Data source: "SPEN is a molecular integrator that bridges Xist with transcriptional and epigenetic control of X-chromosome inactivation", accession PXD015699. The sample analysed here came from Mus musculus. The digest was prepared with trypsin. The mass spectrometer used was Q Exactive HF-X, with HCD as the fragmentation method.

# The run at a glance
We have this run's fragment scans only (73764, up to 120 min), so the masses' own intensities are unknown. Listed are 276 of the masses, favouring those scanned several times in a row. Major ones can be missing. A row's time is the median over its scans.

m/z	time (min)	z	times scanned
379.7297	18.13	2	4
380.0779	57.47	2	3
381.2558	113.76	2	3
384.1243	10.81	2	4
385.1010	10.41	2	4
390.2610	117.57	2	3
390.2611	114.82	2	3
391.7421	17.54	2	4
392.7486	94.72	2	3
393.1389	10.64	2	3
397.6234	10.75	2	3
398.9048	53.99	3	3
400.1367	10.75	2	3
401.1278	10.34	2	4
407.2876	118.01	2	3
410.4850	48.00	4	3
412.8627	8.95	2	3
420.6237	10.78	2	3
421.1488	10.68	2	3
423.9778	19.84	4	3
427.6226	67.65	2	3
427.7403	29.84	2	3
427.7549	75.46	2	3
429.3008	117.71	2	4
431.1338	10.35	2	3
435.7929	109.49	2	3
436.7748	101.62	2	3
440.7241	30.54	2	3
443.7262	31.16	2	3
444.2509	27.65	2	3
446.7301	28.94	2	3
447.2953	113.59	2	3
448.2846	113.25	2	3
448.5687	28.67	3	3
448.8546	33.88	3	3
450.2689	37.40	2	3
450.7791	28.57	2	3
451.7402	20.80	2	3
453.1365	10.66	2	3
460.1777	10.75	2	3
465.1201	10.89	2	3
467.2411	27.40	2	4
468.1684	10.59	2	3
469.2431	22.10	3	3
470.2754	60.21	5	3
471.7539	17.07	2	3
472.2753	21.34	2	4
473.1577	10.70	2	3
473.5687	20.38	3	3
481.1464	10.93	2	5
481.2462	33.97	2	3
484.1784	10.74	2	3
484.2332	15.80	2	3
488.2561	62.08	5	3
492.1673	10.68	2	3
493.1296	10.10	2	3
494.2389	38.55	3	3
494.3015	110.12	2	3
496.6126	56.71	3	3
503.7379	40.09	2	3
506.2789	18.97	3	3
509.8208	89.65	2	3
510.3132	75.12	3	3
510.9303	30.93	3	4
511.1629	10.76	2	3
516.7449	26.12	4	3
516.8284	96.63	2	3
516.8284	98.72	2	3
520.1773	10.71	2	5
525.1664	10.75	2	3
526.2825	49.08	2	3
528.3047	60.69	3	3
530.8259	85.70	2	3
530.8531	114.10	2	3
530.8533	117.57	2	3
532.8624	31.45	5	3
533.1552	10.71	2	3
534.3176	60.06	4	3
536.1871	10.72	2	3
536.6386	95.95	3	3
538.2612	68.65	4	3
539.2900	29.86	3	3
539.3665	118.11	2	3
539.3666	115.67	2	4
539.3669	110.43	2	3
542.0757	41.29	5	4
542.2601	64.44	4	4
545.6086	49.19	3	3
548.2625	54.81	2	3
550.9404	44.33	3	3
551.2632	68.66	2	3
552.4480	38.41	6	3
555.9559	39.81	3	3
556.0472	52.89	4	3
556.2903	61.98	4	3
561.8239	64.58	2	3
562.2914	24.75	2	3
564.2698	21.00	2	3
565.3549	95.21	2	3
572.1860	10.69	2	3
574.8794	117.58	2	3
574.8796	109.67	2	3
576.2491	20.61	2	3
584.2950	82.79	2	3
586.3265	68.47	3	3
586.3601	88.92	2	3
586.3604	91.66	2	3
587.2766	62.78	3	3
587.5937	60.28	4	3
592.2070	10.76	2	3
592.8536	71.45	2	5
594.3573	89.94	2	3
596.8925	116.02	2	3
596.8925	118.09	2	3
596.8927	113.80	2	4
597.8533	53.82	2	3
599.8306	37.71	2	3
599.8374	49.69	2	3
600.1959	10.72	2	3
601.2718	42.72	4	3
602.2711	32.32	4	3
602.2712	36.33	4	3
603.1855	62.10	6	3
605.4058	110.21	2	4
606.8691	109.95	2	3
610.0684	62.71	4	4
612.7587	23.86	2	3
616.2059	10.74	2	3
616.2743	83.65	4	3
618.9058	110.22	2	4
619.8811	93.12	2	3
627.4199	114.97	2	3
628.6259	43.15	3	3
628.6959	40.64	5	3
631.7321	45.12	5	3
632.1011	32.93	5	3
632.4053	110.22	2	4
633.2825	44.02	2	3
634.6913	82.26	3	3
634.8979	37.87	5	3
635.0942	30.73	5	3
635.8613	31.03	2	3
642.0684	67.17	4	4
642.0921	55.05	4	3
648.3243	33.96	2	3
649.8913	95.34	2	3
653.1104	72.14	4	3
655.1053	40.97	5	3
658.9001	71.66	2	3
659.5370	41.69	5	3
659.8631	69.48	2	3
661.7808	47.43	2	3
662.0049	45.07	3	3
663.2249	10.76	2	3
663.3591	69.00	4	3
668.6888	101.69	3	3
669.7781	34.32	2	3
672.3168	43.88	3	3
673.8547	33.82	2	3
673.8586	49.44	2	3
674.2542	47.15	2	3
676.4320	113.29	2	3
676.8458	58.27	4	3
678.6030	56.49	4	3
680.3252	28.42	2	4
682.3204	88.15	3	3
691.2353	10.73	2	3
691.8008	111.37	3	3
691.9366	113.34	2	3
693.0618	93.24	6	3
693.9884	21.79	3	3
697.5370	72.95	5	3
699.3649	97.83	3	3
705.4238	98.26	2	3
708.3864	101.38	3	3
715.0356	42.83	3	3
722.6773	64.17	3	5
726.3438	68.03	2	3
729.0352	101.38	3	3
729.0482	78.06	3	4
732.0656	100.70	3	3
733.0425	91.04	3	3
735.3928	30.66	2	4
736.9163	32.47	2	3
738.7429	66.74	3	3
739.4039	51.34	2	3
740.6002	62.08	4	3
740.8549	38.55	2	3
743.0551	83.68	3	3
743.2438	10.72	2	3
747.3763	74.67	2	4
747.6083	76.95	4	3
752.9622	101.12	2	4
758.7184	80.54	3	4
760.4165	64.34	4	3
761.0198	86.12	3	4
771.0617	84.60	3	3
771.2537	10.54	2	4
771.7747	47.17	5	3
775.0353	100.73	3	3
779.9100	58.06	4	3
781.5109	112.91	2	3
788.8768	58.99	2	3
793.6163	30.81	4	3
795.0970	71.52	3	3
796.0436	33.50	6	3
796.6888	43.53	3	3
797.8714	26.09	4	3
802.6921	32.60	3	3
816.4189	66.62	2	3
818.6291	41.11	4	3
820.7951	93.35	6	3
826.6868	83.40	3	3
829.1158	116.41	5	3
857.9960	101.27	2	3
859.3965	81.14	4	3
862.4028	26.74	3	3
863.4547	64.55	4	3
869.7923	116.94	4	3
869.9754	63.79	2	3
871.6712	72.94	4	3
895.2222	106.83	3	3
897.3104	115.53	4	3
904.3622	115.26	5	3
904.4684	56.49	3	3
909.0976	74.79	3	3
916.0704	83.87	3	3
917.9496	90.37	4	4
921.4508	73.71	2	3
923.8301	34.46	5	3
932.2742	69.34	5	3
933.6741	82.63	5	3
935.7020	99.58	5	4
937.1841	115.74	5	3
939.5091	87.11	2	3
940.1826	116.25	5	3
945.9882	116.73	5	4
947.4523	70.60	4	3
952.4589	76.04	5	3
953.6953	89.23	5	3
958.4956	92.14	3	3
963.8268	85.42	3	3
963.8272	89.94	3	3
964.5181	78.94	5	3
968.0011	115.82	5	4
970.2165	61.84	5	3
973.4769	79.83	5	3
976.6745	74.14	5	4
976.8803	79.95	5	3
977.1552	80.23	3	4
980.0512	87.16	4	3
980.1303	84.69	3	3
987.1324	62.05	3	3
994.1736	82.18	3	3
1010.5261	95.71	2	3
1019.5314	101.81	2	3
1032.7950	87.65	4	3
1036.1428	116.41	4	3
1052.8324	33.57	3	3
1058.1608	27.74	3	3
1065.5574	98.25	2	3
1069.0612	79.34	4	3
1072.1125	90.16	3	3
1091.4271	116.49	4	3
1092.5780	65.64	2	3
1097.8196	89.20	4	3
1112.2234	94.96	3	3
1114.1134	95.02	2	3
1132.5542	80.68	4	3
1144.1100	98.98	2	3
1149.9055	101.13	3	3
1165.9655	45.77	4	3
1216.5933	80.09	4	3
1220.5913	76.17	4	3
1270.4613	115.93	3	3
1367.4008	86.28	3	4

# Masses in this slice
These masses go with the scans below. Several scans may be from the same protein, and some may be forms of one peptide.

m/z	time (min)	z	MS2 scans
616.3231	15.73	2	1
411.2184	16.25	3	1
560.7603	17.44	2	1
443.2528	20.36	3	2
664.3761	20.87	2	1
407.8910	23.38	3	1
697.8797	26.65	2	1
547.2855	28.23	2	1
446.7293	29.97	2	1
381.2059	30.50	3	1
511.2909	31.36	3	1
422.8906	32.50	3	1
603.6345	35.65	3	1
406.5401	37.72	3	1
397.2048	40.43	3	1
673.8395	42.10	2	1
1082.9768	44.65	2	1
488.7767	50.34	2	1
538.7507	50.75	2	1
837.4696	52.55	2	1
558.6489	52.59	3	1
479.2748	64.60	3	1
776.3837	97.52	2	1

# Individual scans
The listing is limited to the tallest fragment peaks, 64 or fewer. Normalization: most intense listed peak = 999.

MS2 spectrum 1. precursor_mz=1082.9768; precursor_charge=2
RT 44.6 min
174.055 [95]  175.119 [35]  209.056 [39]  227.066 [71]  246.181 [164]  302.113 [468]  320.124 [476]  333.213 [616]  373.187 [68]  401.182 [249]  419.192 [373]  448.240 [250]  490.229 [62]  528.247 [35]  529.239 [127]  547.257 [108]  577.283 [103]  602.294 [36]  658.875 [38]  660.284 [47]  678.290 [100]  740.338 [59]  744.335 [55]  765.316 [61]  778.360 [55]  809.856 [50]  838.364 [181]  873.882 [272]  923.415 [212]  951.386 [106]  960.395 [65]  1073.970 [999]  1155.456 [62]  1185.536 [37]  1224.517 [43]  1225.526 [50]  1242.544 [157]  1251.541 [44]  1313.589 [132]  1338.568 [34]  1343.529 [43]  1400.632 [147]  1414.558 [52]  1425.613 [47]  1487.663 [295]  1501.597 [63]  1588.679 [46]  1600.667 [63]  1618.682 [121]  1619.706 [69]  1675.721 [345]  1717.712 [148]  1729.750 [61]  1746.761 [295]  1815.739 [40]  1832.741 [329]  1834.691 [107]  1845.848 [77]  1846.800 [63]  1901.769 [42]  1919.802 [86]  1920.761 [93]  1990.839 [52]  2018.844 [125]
Potential peptides: unidentified

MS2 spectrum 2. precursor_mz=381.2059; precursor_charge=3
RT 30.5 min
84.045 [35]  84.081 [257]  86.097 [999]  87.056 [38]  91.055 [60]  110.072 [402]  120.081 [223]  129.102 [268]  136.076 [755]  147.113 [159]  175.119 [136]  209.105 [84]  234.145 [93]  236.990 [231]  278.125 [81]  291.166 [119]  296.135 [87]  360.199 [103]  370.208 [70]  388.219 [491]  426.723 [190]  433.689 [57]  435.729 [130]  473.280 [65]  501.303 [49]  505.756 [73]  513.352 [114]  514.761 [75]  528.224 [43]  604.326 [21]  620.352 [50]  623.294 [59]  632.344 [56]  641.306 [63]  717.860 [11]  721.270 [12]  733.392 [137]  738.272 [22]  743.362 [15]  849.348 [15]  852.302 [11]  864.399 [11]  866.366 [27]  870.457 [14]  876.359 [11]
Potential peptides:
1) LSAHTMLPGSK (prob. 0.99)
Protein: Ankyrin repeat domain-containing protein 11 (Ankrd11, E9Q4F7)
Identified fragments:
84.081: immonium K-NH3
86.097: immonium L/I
110.072: immonium H
129.102: y1-H2O
147.113: y1
209.105: int AH
234.145: y2
278.125: int SAH-H2O
291.166: y3
296.135: int SAH
370.208: y4-H2O
388.219: y4
426.723: y8-H2O^2
435.729: y8^2
501.303: y5
505.756: y10-H2O^2
514.761: y10^2
623.294: b6-H2O
632.344: y6
641.306: b6
733.392: y7
870.457: y8

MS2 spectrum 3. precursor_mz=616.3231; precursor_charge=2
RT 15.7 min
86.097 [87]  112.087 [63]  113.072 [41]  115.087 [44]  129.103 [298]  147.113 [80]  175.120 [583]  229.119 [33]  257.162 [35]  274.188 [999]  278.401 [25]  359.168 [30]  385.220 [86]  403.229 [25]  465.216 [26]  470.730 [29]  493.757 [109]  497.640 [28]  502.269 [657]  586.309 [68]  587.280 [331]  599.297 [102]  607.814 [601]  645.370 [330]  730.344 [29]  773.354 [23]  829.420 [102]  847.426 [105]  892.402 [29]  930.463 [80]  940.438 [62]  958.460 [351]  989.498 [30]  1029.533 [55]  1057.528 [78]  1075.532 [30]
Potential peptides:
1) LDRSDGGKEVR (prob. 0.99)
Protein: Ankyrin repeat domain-containing protein 11 (Ankrd11, E9Q4F7)
Identified fragments:
86.097: immonium L/I
112.087: immonium R-NH3
175.120: y1
229.119: b2
257.162: y2-NH3
274.188: y2
359.168: int DRS
385.220: b3
403.229: y3
470.730: b9-H2O^2
493.757: y9-NH3^2
502.269: y9^2
587.280: b5
607.814: precursor-NH3^2
645.370: y6
829.420: b8
847.426: y8
930.463: a9
958.460: b9
1029.533: a10
1057.528: b10

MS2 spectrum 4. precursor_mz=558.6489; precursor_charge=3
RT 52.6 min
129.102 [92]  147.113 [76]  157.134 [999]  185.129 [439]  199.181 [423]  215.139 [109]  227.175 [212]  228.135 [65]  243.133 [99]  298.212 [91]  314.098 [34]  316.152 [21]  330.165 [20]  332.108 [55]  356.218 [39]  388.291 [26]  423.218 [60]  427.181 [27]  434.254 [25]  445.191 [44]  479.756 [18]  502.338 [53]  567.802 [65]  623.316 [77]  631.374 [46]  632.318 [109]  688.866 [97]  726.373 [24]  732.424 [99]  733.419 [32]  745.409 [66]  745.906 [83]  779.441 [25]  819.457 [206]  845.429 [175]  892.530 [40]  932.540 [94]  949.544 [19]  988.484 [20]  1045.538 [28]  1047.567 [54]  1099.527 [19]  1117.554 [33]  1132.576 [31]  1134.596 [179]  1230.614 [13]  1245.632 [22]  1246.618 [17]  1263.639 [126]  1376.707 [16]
Potential peptides:
1) AILLESDLSTENKLK (prob. 0.99)
Protein: Ankyrin repeat domain-containing protein 11 (Ankrd11, E9Q4F7)
Identified fragments:
129.102: y1-H2O
147.113: y1
157.134: a2
185.129: b2
199.181: int IL-CO
215.139: int LE-CO
227.175: int IL
243.133: int LE
298.212: b3
314.098: int ESD-H2O
316.152: int SDL
330.165: int LES
332.108: int ESD
356.218: int LLE
388.291: y3
445.191: int LESD
502.338: y4
567.802: y10^2
623.316: y11-H2O^2
631.374: y5
632.318: y11^2
688.866: y12^2
732.424: y6
745.409: y13^2
745.906: y13^2 13C
819.457: y7
932.540: y8
1047.567: y9
1134.596: y10
1245.632: y11-H2O
1246.618: y11-NH3
1263.639: y11
Looks chimeric with: ALINMSSLPAQDKMR (3+), giving y3 434.254, y7 845.429, y9 1045.538, y10 1132.576

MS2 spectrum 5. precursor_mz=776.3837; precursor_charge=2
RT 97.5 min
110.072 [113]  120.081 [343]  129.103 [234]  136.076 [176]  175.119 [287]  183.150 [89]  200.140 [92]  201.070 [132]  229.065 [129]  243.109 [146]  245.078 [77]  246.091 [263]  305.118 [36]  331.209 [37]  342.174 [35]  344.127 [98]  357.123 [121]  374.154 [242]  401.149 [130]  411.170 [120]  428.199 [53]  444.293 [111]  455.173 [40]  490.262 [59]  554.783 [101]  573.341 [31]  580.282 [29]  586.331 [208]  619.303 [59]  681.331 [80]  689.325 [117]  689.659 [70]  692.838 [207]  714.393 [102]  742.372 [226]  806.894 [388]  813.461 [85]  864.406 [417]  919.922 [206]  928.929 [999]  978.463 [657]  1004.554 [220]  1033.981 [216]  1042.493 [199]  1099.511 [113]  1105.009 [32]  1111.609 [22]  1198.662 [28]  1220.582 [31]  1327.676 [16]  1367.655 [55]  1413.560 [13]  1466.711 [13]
Potential peptides:
1) [-17.0265]-QTMGFPLLTYQNR (prob. 0.98)
Protein: DNA-directed RNA polymerase I subunit RPA2 (Polr1b, P70700)
Identified fragments:
120.081: immonium F
136.076: immonium Y
175.119: y1
344.127: b3
401.149: b4
580.282: y4
681.331: y5
1004.554: y8

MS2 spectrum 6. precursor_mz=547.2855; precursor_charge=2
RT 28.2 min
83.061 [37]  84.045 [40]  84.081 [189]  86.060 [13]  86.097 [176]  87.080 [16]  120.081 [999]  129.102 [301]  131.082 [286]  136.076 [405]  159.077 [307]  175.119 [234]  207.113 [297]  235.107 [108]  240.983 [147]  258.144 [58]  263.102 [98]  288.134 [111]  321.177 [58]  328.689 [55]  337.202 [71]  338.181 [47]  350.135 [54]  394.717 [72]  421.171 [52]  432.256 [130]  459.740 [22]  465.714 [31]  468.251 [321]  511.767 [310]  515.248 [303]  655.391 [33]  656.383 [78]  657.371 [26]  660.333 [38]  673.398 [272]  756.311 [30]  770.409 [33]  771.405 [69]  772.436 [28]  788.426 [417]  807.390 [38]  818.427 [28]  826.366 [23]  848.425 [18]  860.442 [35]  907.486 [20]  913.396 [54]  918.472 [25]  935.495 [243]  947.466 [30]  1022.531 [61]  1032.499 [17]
Potential peptides:
1) ASFDQLREK (prob. 0.99)
Protein: Ankyrin repeat domain-containing protein 11 (Ankrd11, E9Q4F7)
Identified fragments:
84.045: immonium E-H2O
84.081: immonium K-NH3
86.097: immonium L/I
120.081: immonium F
129.102: y1-H2O
131.082: a2
159.077: b2
207.113: int SF-CO
235.107: int SF
258.144: y2-H2O
263.102: int FD
288.134: b3-H2O
328.689: y5-NH3^2
337.202: y5^2
350.135: int SFD
394.717: y6^2
421.171: b4
432.256: y3
459.740: y7-NH3^2
465.714: b8-NH3^2
468.251: y7^2
511.767: y8^2
655.391: y5-H2O
673.398: y5
770.409: y6-H2O
771.405: y6-NH3
788.426: y6
918.472: y7-NH3
935.495: y7
947.466: b8
1022.531: y8

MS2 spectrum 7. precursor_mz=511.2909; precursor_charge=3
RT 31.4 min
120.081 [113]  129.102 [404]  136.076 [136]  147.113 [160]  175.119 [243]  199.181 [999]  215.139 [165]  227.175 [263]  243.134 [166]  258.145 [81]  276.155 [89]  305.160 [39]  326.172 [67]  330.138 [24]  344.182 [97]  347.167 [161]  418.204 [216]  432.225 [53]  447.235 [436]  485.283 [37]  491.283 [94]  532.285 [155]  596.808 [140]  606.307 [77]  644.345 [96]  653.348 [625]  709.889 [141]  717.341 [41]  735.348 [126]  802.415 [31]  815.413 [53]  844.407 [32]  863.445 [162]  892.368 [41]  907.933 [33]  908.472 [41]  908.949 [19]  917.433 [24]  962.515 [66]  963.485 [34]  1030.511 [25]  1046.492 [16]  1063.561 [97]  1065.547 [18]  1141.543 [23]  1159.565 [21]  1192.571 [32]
Potential peptides:
1) LILETVKEDSKEK (prob. 0.99)
Protein: Ankyrin repeat domain-containing protein 11 (Ankrd11, E9Q4F7)
Identified fragments:
129.102: y1-H2O
147.113: y1
199.181: a2
215.139: int LE-CO
227.175: b2
243.134: int LE
258.145: y2-H2O
276.155: y2
326.172: int LET-H2O
344.182: int LET
432.225: y7^2
491.283: y4
532.285: y9^2
596.808: y10^2
606.307: y5
644.345: y11-H2O^2
653.348: y11^2
709.889: y12^2
717.341: y6-H2O
735.348: y6
863.445: y7
962.515: y8
1063.561: y9

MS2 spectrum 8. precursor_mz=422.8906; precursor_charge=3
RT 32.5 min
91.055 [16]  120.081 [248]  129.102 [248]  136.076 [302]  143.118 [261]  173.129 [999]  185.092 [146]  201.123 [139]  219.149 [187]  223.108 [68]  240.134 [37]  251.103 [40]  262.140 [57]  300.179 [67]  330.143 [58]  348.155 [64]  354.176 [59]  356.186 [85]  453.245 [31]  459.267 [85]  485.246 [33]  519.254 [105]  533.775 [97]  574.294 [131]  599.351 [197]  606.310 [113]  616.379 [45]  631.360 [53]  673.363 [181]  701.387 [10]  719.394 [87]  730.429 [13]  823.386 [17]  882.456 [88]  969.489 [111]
Potential peptides:
1) SIPSYLSEKDK (prob. 0.99)
Protein: Ankyrin repeat domain-containing protein 11 (Ankrd11, E9Q4F7)
Identified fragments:
129.102: y1-H2O
136.076: immonium Y
173.129: a2
185.092: int PS
201.123: b2
223.108: int SY-CO
251.103: int SY
262.140: y2
330.143: int PSY-H2O
348.155: int PSY
356.186: y9^3
485.246: y8^2
533.775: y9^2
606.310: y5
701.387: y6-H2O
719.394: y6
882.456: y7
969.489: y8

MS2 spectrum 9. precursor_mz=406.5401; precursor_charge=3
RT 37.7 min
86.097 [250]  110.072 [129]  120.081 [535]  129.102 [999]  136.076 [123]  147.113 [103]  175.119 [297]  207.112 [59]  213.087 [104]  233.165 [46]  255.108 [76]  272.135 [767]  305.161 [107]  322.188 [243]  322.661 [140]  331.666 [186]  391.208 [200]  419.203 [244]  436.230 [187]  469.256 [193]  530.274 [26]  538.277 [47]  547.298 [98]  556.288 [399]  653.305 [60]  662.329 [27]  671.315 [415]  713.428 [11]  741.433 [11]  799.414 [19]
Potential peptides:
1) RDFKDSFFR (prob. 0.99)
Protein: Ankyrin repeat domain-containing protein 11 (Ankrd11, E9Q4F7)
Identified fragments:
120.081: immonium F
175.119: y1
255.108: b2-NH3
272.135: b2
305.161: y2-NH3
322.188: y2
322.661: b5-H2O^2
331.666: b5^2
391.208: a3
419.203: b3
469.256: y3
530.274: b4-NH3
538.277: y4-H2O
547.298: b4
556.288: y4
653.305: y5-H2O
662.329: b5
671.315: y5
799.414: y6

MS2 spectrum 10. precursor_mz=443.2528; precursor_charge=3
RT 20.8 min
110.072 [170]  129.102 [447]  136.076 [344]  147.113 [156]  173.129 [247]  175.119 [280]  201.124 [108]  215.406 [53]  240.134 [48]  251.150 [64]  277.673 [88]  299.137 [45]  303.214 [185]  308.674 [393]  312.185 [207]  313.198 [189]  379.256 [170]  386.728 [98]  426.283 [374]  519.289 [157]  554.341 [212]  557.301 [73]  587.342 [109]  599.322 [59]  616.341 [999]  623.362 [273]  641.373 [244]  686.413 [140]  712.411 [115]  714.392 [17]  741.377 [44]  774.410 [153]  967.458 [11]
Potential peptides:
1) RGVLQSAPSEKR (prob. 0.99)
Protein: Ankyrin repeat domain-containing protein 11 (Ankrd11, E9Q4F7)
Identified fragments:
175.119: y1
277.673: b5^2
303.214: y2
308.674: y5^2
312.185: b6-H2O^2
313.198: b3
426.283: b4
519.289: y4
554.341: b5
616.341: y5
623.362: b6-H2O
641.373: b6
712.411: b7
774.410: y7

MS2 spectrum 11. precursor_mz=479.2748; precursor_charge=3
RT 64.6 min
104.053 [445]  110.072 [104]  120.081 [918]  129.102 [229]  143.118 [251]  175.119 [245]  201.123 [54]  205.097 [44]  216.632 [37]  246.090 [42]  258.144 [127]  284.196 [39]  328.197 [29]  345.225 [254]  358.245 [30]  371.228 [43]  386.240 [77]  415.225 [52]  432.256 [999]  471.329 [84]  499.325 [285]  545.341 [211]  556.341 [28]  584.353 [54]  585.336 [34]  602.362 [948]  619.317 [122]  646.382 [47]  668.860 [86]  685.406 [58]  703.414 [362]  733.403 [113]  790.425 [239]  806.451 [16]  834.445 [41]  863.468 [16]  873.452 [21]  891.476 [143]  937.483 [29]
Potential peptides:
1) KSGLLFGMGLSGIR (prob. 0.99)
Protein: Ankyrin repeat domain-containing protein 11 (Ankrd11, E9Q4F7)
Identified fragments:
104.053: immonium M
120.081: immonium F
175.119: y1
201.123: int LS
205.097: int FG
216.632: y4^2
246.090: int GMG
258.144: int SGL
284.196: int GLL
328.197: y3-NH3
345.225: y3
358.245: a4
371.228: int SGLL
386.240: b4
415.225: y4-NH3
432.256: y4
471.329: a5
499.325: b5
545.341: y5
584.353: y6-H2O
585.336: y6-NH3
602.362: y6
685.406: b7-H2O
703.414: b7
733.403: y7
790.425: y8
891.476: b9

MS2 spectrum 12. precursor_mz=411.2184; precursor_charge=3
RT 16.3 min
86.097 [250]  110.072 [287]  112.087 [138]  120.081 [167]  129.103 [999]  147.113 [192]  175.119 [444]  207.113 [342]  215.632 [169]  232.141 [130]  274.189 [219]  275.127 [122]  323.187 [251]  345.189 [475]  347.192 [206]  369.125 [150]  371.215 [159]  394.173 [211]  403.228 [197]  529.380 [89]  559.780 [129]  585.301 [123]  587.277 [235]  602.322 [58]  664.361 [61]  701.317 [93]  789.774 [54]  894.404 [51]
The same neutral mass as scan 3, at another charge. The peaks in common include that scan's b5, y1, y2 and y3.
Potential peptides:
1) LDRSDGGKEVR (prob. 0.99)
Protein: Ankyrin repeat domain-containing protein 11 (Ankrd11, E9Q4F7)
Identified fragments:
86.097: immonium L/I
112.087: immonium R-NH3
175.119: y1
274.189: y2
323.187: y6^2
403.228: y3
559.780: y10^2
587.277: b5
701.317: b7

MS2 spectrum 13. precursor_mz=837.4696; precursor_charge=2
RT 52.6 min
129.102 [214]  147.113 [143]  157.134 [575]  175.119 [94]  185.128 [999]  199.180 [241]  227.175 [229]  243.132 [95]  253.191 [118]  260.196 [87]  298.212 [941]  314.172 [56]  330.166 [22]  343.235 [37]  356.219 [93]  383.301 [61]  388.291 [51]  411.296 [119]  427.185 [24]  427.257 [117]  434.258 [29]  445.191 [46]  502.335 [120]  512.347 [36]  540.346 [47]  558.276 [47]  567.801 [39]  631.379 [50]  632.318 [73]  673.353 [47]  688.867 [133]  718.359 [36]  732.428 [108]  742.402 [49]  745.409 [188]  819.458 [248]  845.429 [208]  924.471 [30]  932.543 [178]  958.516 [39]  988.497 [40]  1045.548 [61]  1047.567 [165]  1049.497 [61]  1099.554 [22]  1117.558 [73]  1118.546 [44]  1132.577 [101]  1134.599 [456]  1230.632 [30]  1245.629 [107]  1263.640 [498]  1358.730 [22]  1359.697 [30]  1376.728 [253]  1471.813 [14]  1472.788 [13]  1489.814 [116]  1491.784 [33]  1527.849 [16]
Same neutral mass as scan 4, in a different charge state and at about the same time. Recurring here: scan 4's y8, y9, y10, y10^2, y11, y11^2, y12^2 and y13^2.
Potential peptides:
1) AILLESDLSTENKLK (prob. 0.99)
Protein: Ankyrin repeat domain-containing protein 11 (Ankrd11, E9Q4F7)
Identified fragments:
129.102: y1-H2O
147.113: y1
157.134: a2
185.128: b2
199.180: int IL-CO
227.175: int IL
243.132: int LE
260.196: y2
298.212: b3
330.166: int LES
356.219: int LLE
383.301: a4
388.291: y3
411.296: b4
445.191: int LESD
502.335: y4
567.801: y10^2
631.379: y5
632.318: y11^2
688.867: y12^2
732.428: y6
742.402: b7
745.409: y13^2
819.458: y7
932.543: y8
1047.567: y9
1134.599: y10
1245.629: y11-H2O
1263.640: y11
1358.730: y12-H2O
1359.697: y12-NH3
1376.728: y12
1471.813: y13-H2O
1472.788: y13-NH3
1489.814: y13

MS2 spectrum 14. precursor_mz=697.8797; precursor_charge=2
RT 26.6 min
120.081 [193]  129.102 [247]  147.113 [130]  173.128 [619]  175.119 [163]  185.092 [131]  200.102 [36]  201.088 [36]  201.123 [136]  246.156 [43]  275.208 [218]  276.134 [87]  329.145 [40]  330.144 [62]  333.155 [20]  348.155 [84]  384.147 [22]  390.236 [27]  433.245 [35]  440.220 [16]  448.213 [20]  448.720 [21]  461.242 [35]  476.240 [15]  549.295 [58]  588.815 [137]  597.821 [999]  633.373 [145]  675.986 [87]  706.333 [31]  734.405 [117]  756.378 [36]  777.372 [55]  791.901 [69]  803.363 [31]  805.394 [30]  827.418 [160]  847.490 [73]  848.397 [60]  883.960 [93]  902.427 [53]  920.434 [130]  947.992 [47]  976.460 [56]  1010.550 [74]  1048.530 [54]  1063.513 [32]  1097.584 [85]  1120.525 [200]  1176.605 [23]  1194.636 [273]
Relative to scan 8, the neutral mass is about 128.09 Da heavier. The peaks in common include scan 8's b2. Shifted by that mass: scan 8's y2 to 390.236 (y3 here), y5 to 734.405 (y6 here), y6 to 847.490 (y7 here), y7 to 1010.550 (y8 here), y8 to 1097.584 (y9 here).
Potential peptides:
1) SIPSYLSEKDKK (prob. 0.99)
Protein: Ankyrin repeat domain-containing protein 11 (Ankrd11, E9Q4F7)
Identified fragments:
129.102: y1-H2O
147.113: y1
173.128: a2
185.092: int PS
201.123: b2
275.208: y2
330.144: int PSY-H2O
348.155: int PSY
390.236: y3
461.242: int IPSY
549.295: y9^2
588.815: y10-H2O^2
597.821: y10^2
734.405: y6
847.490: y7
1010.550: y8
1097.584: y9
1194.636: y10

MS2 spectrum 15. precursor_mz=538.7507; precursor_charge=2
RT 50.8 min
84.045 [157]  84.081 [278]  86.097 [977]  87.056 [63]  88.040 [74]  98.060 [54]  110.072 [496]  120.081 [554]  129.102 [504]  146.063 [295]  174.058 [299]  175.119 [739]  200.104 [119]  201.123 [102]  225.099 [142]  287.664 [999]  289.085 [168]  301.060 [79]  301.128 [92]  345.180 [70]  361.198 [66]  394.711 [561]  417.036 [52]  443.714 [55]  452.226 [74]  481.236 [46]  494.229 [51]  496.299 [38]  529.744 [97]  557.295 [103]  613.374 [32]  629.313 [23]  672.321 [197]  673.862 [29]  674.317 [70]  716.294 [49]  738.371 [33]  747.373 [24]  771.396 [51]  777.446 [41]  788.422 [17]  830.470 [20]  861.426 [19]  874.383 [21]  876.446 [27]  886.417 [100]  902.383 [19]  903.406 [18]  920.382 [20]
Potential peptides:
1) [+42.0106]-MDVDGRWR (prob. 0.99)
Protein: DNA-directed RNA polymerase I subunit RPA2 (Polr1b, P70700)
Identified fragments:
88.040: immonium D
146.063: a1
174.058: b1
175.119: y1
287.664: y4^2
289.085: b2
345.180: y5^2
361.198: y2
394.711: y6^2
443.714: y7-NH3^2
452.226: y7^2
529.744: precursor-H2O^2
557.295: y4-NH3
672.321: y5-NH3
771.396: y6-NH3
788.422: y6
874.383: a7
886.417: y7-NH3
902.383: b7

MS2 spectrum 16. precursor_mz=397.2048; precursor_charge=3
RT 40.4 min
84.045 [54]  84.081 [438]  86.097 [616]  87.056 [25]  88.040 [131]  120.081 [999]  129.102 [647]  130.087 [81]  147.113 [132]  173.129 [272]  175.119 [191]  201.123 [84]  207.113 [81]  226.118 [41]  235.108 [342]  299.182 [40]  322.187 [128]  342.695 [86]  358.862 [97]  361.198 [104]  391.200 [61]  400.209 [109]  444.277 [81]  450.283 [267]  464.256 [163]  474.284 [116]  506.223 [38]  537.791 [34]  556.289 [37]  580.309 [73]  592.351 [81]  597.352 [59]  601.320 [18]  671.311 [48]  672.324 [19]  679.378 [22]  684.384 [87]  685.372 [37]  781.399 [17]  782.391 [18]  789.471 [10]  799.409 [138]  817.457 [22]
Potential peptides:
1) DFKDSFFRK (prob. 0.99)
Protein: Ankyrin repeat domain-containing protein 11 (Ankrd11, E9Q4F7)
Identified fragments:
84.081: immonium K-NH3
88.040: a1
120.081: immonium F
129.102: y1-H2O
130.087: y1-NH3
147.113: y1
235.108: a2
299.182: y4^2
342.695: y5^2
358.862: y8^3
391.200: b3
400.209: y6^2
450.283: y3
464.256: y7^2
506.223: b4
537.791: y8^2
597.352: y4
684.384: y5
781.399: y6-H2O
782.391: y6-NH3
799.409: y6

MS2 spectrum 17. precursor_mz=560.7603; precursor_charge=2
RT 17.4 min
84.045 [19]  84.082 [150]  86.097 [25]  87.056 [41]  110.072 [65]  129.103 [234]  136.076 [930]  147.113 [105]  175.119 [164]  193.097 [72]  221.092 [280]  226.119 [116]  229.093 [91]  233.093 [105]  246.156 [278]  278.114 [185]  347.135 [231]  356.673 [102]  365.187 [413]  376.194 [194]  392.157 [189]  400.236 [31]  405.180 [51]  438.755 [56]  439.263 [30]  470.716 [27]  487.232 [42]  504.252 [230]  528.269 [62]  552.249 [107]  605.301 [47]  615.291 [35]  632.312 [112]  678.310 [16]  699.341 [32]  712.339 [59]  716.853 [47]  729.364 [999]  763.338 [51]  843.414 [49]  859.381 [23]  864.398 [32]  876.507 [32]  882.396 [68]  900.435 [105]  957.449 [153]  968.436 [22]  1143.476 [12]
Potential peptides:
1) YGGNPQQSNR (prob. 0.99)
Protein: Ankyrin repeat domain-containing protein 11 (Ankrd11, E9Q4F7)
Identified fragments:
84.045: immonium Q-NH3
87.056: immonium N
136.076: immonium Y
175.119: y1
193.097: a2
221.092: b2
226.119: int PQ
229.093: int GGN
278.114: b3
356.673: y6-NH3^2
365.187: y6^2
376.194: y3
392.157: b4
470.716: y9-NH3^2
487.232: y4-NH3
504.252: y4
552.249: precursor-NH3^2
615.291: y5-NH3
632.312: y5
712.339: y6-NH3
729.364: y6
843.414: y7
900.435: y8
957.449: y9

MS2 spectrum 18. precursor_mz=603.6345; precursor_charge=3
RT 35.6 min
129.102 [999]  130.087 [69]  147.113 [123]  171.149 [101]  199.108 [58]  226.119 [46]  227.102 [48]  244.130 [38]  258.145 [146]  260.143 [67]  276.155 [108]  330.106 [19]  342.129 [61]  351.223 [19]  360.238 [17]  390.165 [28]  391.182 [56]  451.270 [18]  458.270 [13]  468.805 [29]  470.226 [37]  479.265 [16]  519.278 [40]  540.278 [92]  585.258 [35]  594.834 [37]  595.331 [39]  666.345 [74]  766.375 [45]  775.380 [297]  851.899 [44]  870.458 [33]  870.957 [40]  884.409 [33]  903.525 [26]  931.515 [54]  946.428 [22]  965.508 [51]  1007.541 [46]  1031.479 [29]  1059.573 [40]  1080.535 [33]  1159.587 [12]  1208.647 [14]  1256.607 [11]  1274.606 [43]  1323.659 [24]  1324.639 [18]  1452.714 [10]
Potential peptides:
1) MKPEDKDWLFKDEK (prob. 0.99)
Protein: Ankyrin repeat domain-containing protein 11 (Ankrd11, E9Q4F7)
Identified fragments:
129.102: y1-H2O
130.087: y1-NH3
147.113: y1
258.145: y2-H2O
260.143: b2
276.155: y2
342.129: int PED
391.182: y3
470.226: int KPED
519.278: y4
666.345: y5
766.375: y12-H2O^2
775.380: y12^2
965.508: y7
1080.535: y8
1323.659: y10

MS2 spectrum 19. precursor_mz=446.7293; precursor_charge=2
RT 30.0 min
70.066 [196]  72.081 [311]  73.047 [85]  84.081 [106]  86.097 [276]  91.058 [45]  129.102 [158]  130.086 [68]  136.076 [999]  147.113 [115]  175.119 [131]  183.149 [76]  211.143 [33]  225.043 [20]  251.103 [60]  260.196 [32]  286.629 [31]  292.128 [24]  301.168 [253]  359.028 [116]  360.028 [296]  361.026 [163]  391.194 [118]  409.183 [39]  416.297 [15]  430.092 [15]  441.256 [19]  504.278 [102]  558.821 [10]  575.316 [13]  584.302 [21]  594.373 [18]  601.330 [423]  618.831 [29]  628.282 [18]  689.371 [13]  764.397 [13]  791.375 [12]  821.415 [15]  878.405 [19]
Potential peptides:
1) AGYPLSER (prob. 0.99)
Protein: Ankyrin repeat domain-containing protein 11 (Ankrd11, E9Q4F7)
Identified fragments:
70.066: immonium P
86.097: immonium L/I
136.076: immonium Y
175.119: y1
183.149: int PL-CO
211.143: int PL
292.128: b3
301.168: y5^2
391.194: y3
504.278: y4
584.302: y5-NH3
601.330: y5
764.397: y6
821.415: y7

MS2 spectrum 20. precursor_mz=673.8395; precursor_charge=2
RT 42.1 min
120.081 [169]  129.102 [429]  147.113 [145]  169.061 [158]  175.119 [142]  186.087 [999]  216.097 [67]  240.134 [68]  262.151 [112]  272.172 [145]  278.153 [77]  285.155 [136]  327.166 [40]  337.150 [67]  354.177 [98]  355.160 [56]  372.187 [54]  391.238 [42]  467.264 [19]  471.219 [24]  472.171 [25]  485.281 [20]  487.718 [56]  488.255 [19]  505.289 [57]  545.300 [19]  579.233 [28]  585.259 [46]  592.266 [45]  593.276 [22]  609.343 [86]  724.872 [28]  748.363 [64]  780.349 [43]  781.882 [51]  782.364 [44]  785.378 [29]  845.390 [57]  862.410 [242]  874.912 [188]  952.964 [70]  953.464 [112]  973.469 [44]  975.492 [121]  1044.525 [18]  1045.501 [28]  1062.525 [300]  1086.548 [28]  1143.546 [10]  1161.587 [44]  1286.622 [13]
Potential peptides:
1) ANVSINNENLMK (prob. 0.99)
Protein: DNA-directed RNA polymerase I subunit RPA2 (Polr1b, P70700)
Identified fragments:
129.102: y1-H2O
147.113: y1
169.061: b2-NH3
186.087: b2
278.153: y2
285.155: b3
354.177: b4-H2O
355.160: b4-NH3
372.187: b4
391.238: y3
467.264: b5-H2O
471.219: int INNE
488.255: y8^2
748.363: y6
845.390: y7-NH3
862.410: y7
975.492: y8
1044.525: y9-H2O
1045.501: y9-NH3
1062.525: y9
1161.587: y10

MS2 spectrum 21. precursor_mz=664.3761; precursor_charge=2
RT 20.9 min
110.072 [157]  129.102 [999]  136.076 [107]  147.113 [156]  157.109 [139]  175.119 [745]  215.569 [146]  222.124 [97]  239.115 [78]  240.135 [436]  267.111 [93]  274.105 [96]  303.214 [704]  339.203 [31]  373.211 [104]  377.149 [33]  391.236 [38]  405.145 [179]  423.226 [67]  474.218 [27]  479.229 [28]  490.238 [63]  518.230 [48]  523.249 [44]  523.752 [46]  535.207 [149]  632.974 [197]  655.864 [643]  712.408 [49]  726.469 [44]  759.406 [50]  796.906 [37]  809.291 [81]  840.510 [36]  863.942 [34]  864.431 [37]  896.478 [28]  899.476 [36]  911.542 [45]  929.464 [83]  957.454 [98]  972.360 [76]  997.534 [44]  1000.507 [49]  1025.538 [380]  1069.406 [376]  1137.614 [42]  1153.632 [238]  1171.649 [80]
Same neutral mass as scan 10, in a different charge state and at about the same time. Recurring here: that scan's b7, y1 and y2.
Potential peptides:
1) RGVLQSAPSEKR (prob. 0.90)
Protein: Ankyrin repeat domain-containing protein 11 (Ankrd11, E9Q4F7)
Identified fragments:
157.109: y1-H2O
175.119: y1
303.214: y2
655.864: precursor-NH3^2
712.408: b7
997.534: y9-H2O
1025.538: b10
1153.632: b11
1171.649: y11

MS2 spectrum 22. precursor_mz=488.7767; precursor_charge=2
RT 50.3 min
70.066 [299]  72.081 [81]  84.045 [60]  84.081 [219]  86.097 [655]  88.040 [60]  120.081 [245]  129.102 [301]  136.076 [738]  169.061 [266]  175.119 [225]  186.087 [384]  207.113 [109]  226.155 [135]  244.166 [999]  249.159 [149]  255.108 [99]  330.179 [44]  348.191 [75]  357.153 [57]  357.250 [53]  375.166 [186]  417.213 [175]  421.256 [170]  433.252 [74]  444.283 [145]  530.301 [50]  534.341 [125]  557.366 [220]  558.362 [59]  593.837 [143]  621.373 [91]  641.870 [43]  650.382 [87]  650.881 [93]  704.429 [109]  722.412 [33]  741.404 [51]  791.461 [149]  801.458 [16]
Potential peptides:
1) ANSFISIPK (prob. 0.99)
Protein: Ankyrin repeat domain-containing protein 11 (Ankrd11, E9Q4F7)
Identified fragments:
70.066: immonium P
84.081: immonium K-NH3
86.097: immonium L/I
120.081: immonium F
129.102: y1-H2O
169.061: b2-NH3
186.087: b2
226.155: y2-H2O
244.166: y2
255.108: b3-H2O
330.179: int SFI-H2O
348.191: int SFI
357.250: y3
444.283: y4
557.366: y5
704.429: y6
791.461: y7
Looks chimeric with: YLRPPNTSLFVR (3+), giving y1 175.119, y3 421.256, y4 534.341, y5 621.373, b6 741.404

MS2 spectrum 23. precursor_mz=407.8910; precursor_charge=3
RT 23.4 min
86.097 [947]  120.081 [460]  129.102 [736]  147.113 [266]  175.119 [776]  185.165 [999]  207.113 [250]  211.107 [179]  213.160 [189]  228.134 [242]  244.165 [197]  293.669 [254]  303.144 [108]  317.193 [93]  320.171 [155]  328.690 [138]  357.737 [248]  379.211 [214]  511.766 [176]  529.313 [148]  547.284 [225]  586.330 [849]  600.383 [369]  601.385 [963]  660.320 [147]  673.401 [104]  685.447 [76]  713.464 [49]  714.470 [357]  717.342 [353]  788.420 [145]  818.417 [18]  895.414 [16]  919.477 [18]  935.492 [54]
Compared with scan 6, this peptide measures about 128.09 Da heavier. The peaks in common include scan 6's y5, y6, y7 and y8^2.
Potential peptides:
1) KASFDQLREK (prob. 0.99)
Protein: Ankyrin repeat domain-containing protein 11 (Ankrd11, E9Q4F7)
Identified fragments:
86.097: immonium L/I
120.081: immonium F
129.102: y1-H2O
147.113: y1
328.690: y5-NH3^2
511.766: y8^2
547.284: y9^2
673.401: y5
788.420: y6
935.492: y7

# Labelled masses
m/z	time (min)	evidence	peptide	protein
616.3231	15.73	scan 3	LDRSDGGKEVR	Ankrd11
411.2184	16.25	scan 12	LDRSDGGKEVR	Ankrd11
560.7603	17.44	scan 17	YGGNPQQSNR	Ankrd11
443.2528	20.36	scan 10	RGVLQSAPSEKR	Ankrd11
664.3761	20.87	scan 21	RGVLQSAPSEKR	Ankrd11
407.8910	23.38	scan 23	KASFDQLREK	Ankrd11
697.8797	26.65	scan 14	SIPSYLSEKDKK	Ankrd11
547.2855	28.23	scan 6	ASFDQLREK	Ankrd11
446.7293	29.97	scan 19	AGYPLSER	Ankrd11
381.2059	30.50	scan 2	LSAHTMLPGSK	Ankrd11
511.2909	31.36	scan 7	LILETVKEDSKEK	Ankrd11
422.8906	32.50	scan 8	SIPSYLSEKDK	Ankrd11
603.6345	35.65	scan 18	MKPEDKDWLFKDEK	Ankrd11
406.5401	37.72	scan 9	RDFKDSFFR	Ankrd11
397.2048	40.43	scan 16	DFKDSFFRK	Ankrd11
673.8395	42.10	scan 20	ANVSINNENLMK	Polr1b
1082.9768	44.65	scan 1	unknown	-
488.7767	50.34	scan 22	ANSFISIPK	Ankrd11
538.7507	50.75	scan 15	[+42.0106]-MDVDGRWR	Polr1b
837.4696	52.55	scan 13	AILLESDLSTENKLK	Ankrd11
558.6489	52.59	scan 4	AILLESDLSTENKLK	Ankrd11
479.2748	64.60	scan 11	KSGLLFGMGLSGIR	Ankrd11
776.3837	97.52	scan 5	[-17.0265]-QTMGFPLLTYQNR	Polr1b

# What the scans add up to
- Scans 2, 3, 4, 6, 7, 8, 9, 10, 11, 12, 13, 14, 16, 17, 18, 19, 21, 22 and 23: 16 peptides of Ankyrin repeat domain-containing protein 11 (Ankrd11, E9Q4F7). These scans cover residues 42-52, 93-114, 256-265, 377-385, 428-438, 601-612, 675-689, 707-720, 879-891, 901-910, 932-943 and 1068-1077 of its 2643 residues.
- Scans 5, 15 and 20: 3 peptides of DNA-directed RNA polymerase I subunit RPA2 (Polr1b, P70700). These scans cover residues 1-8, 407-418 and 694-706 of its 1135 residues.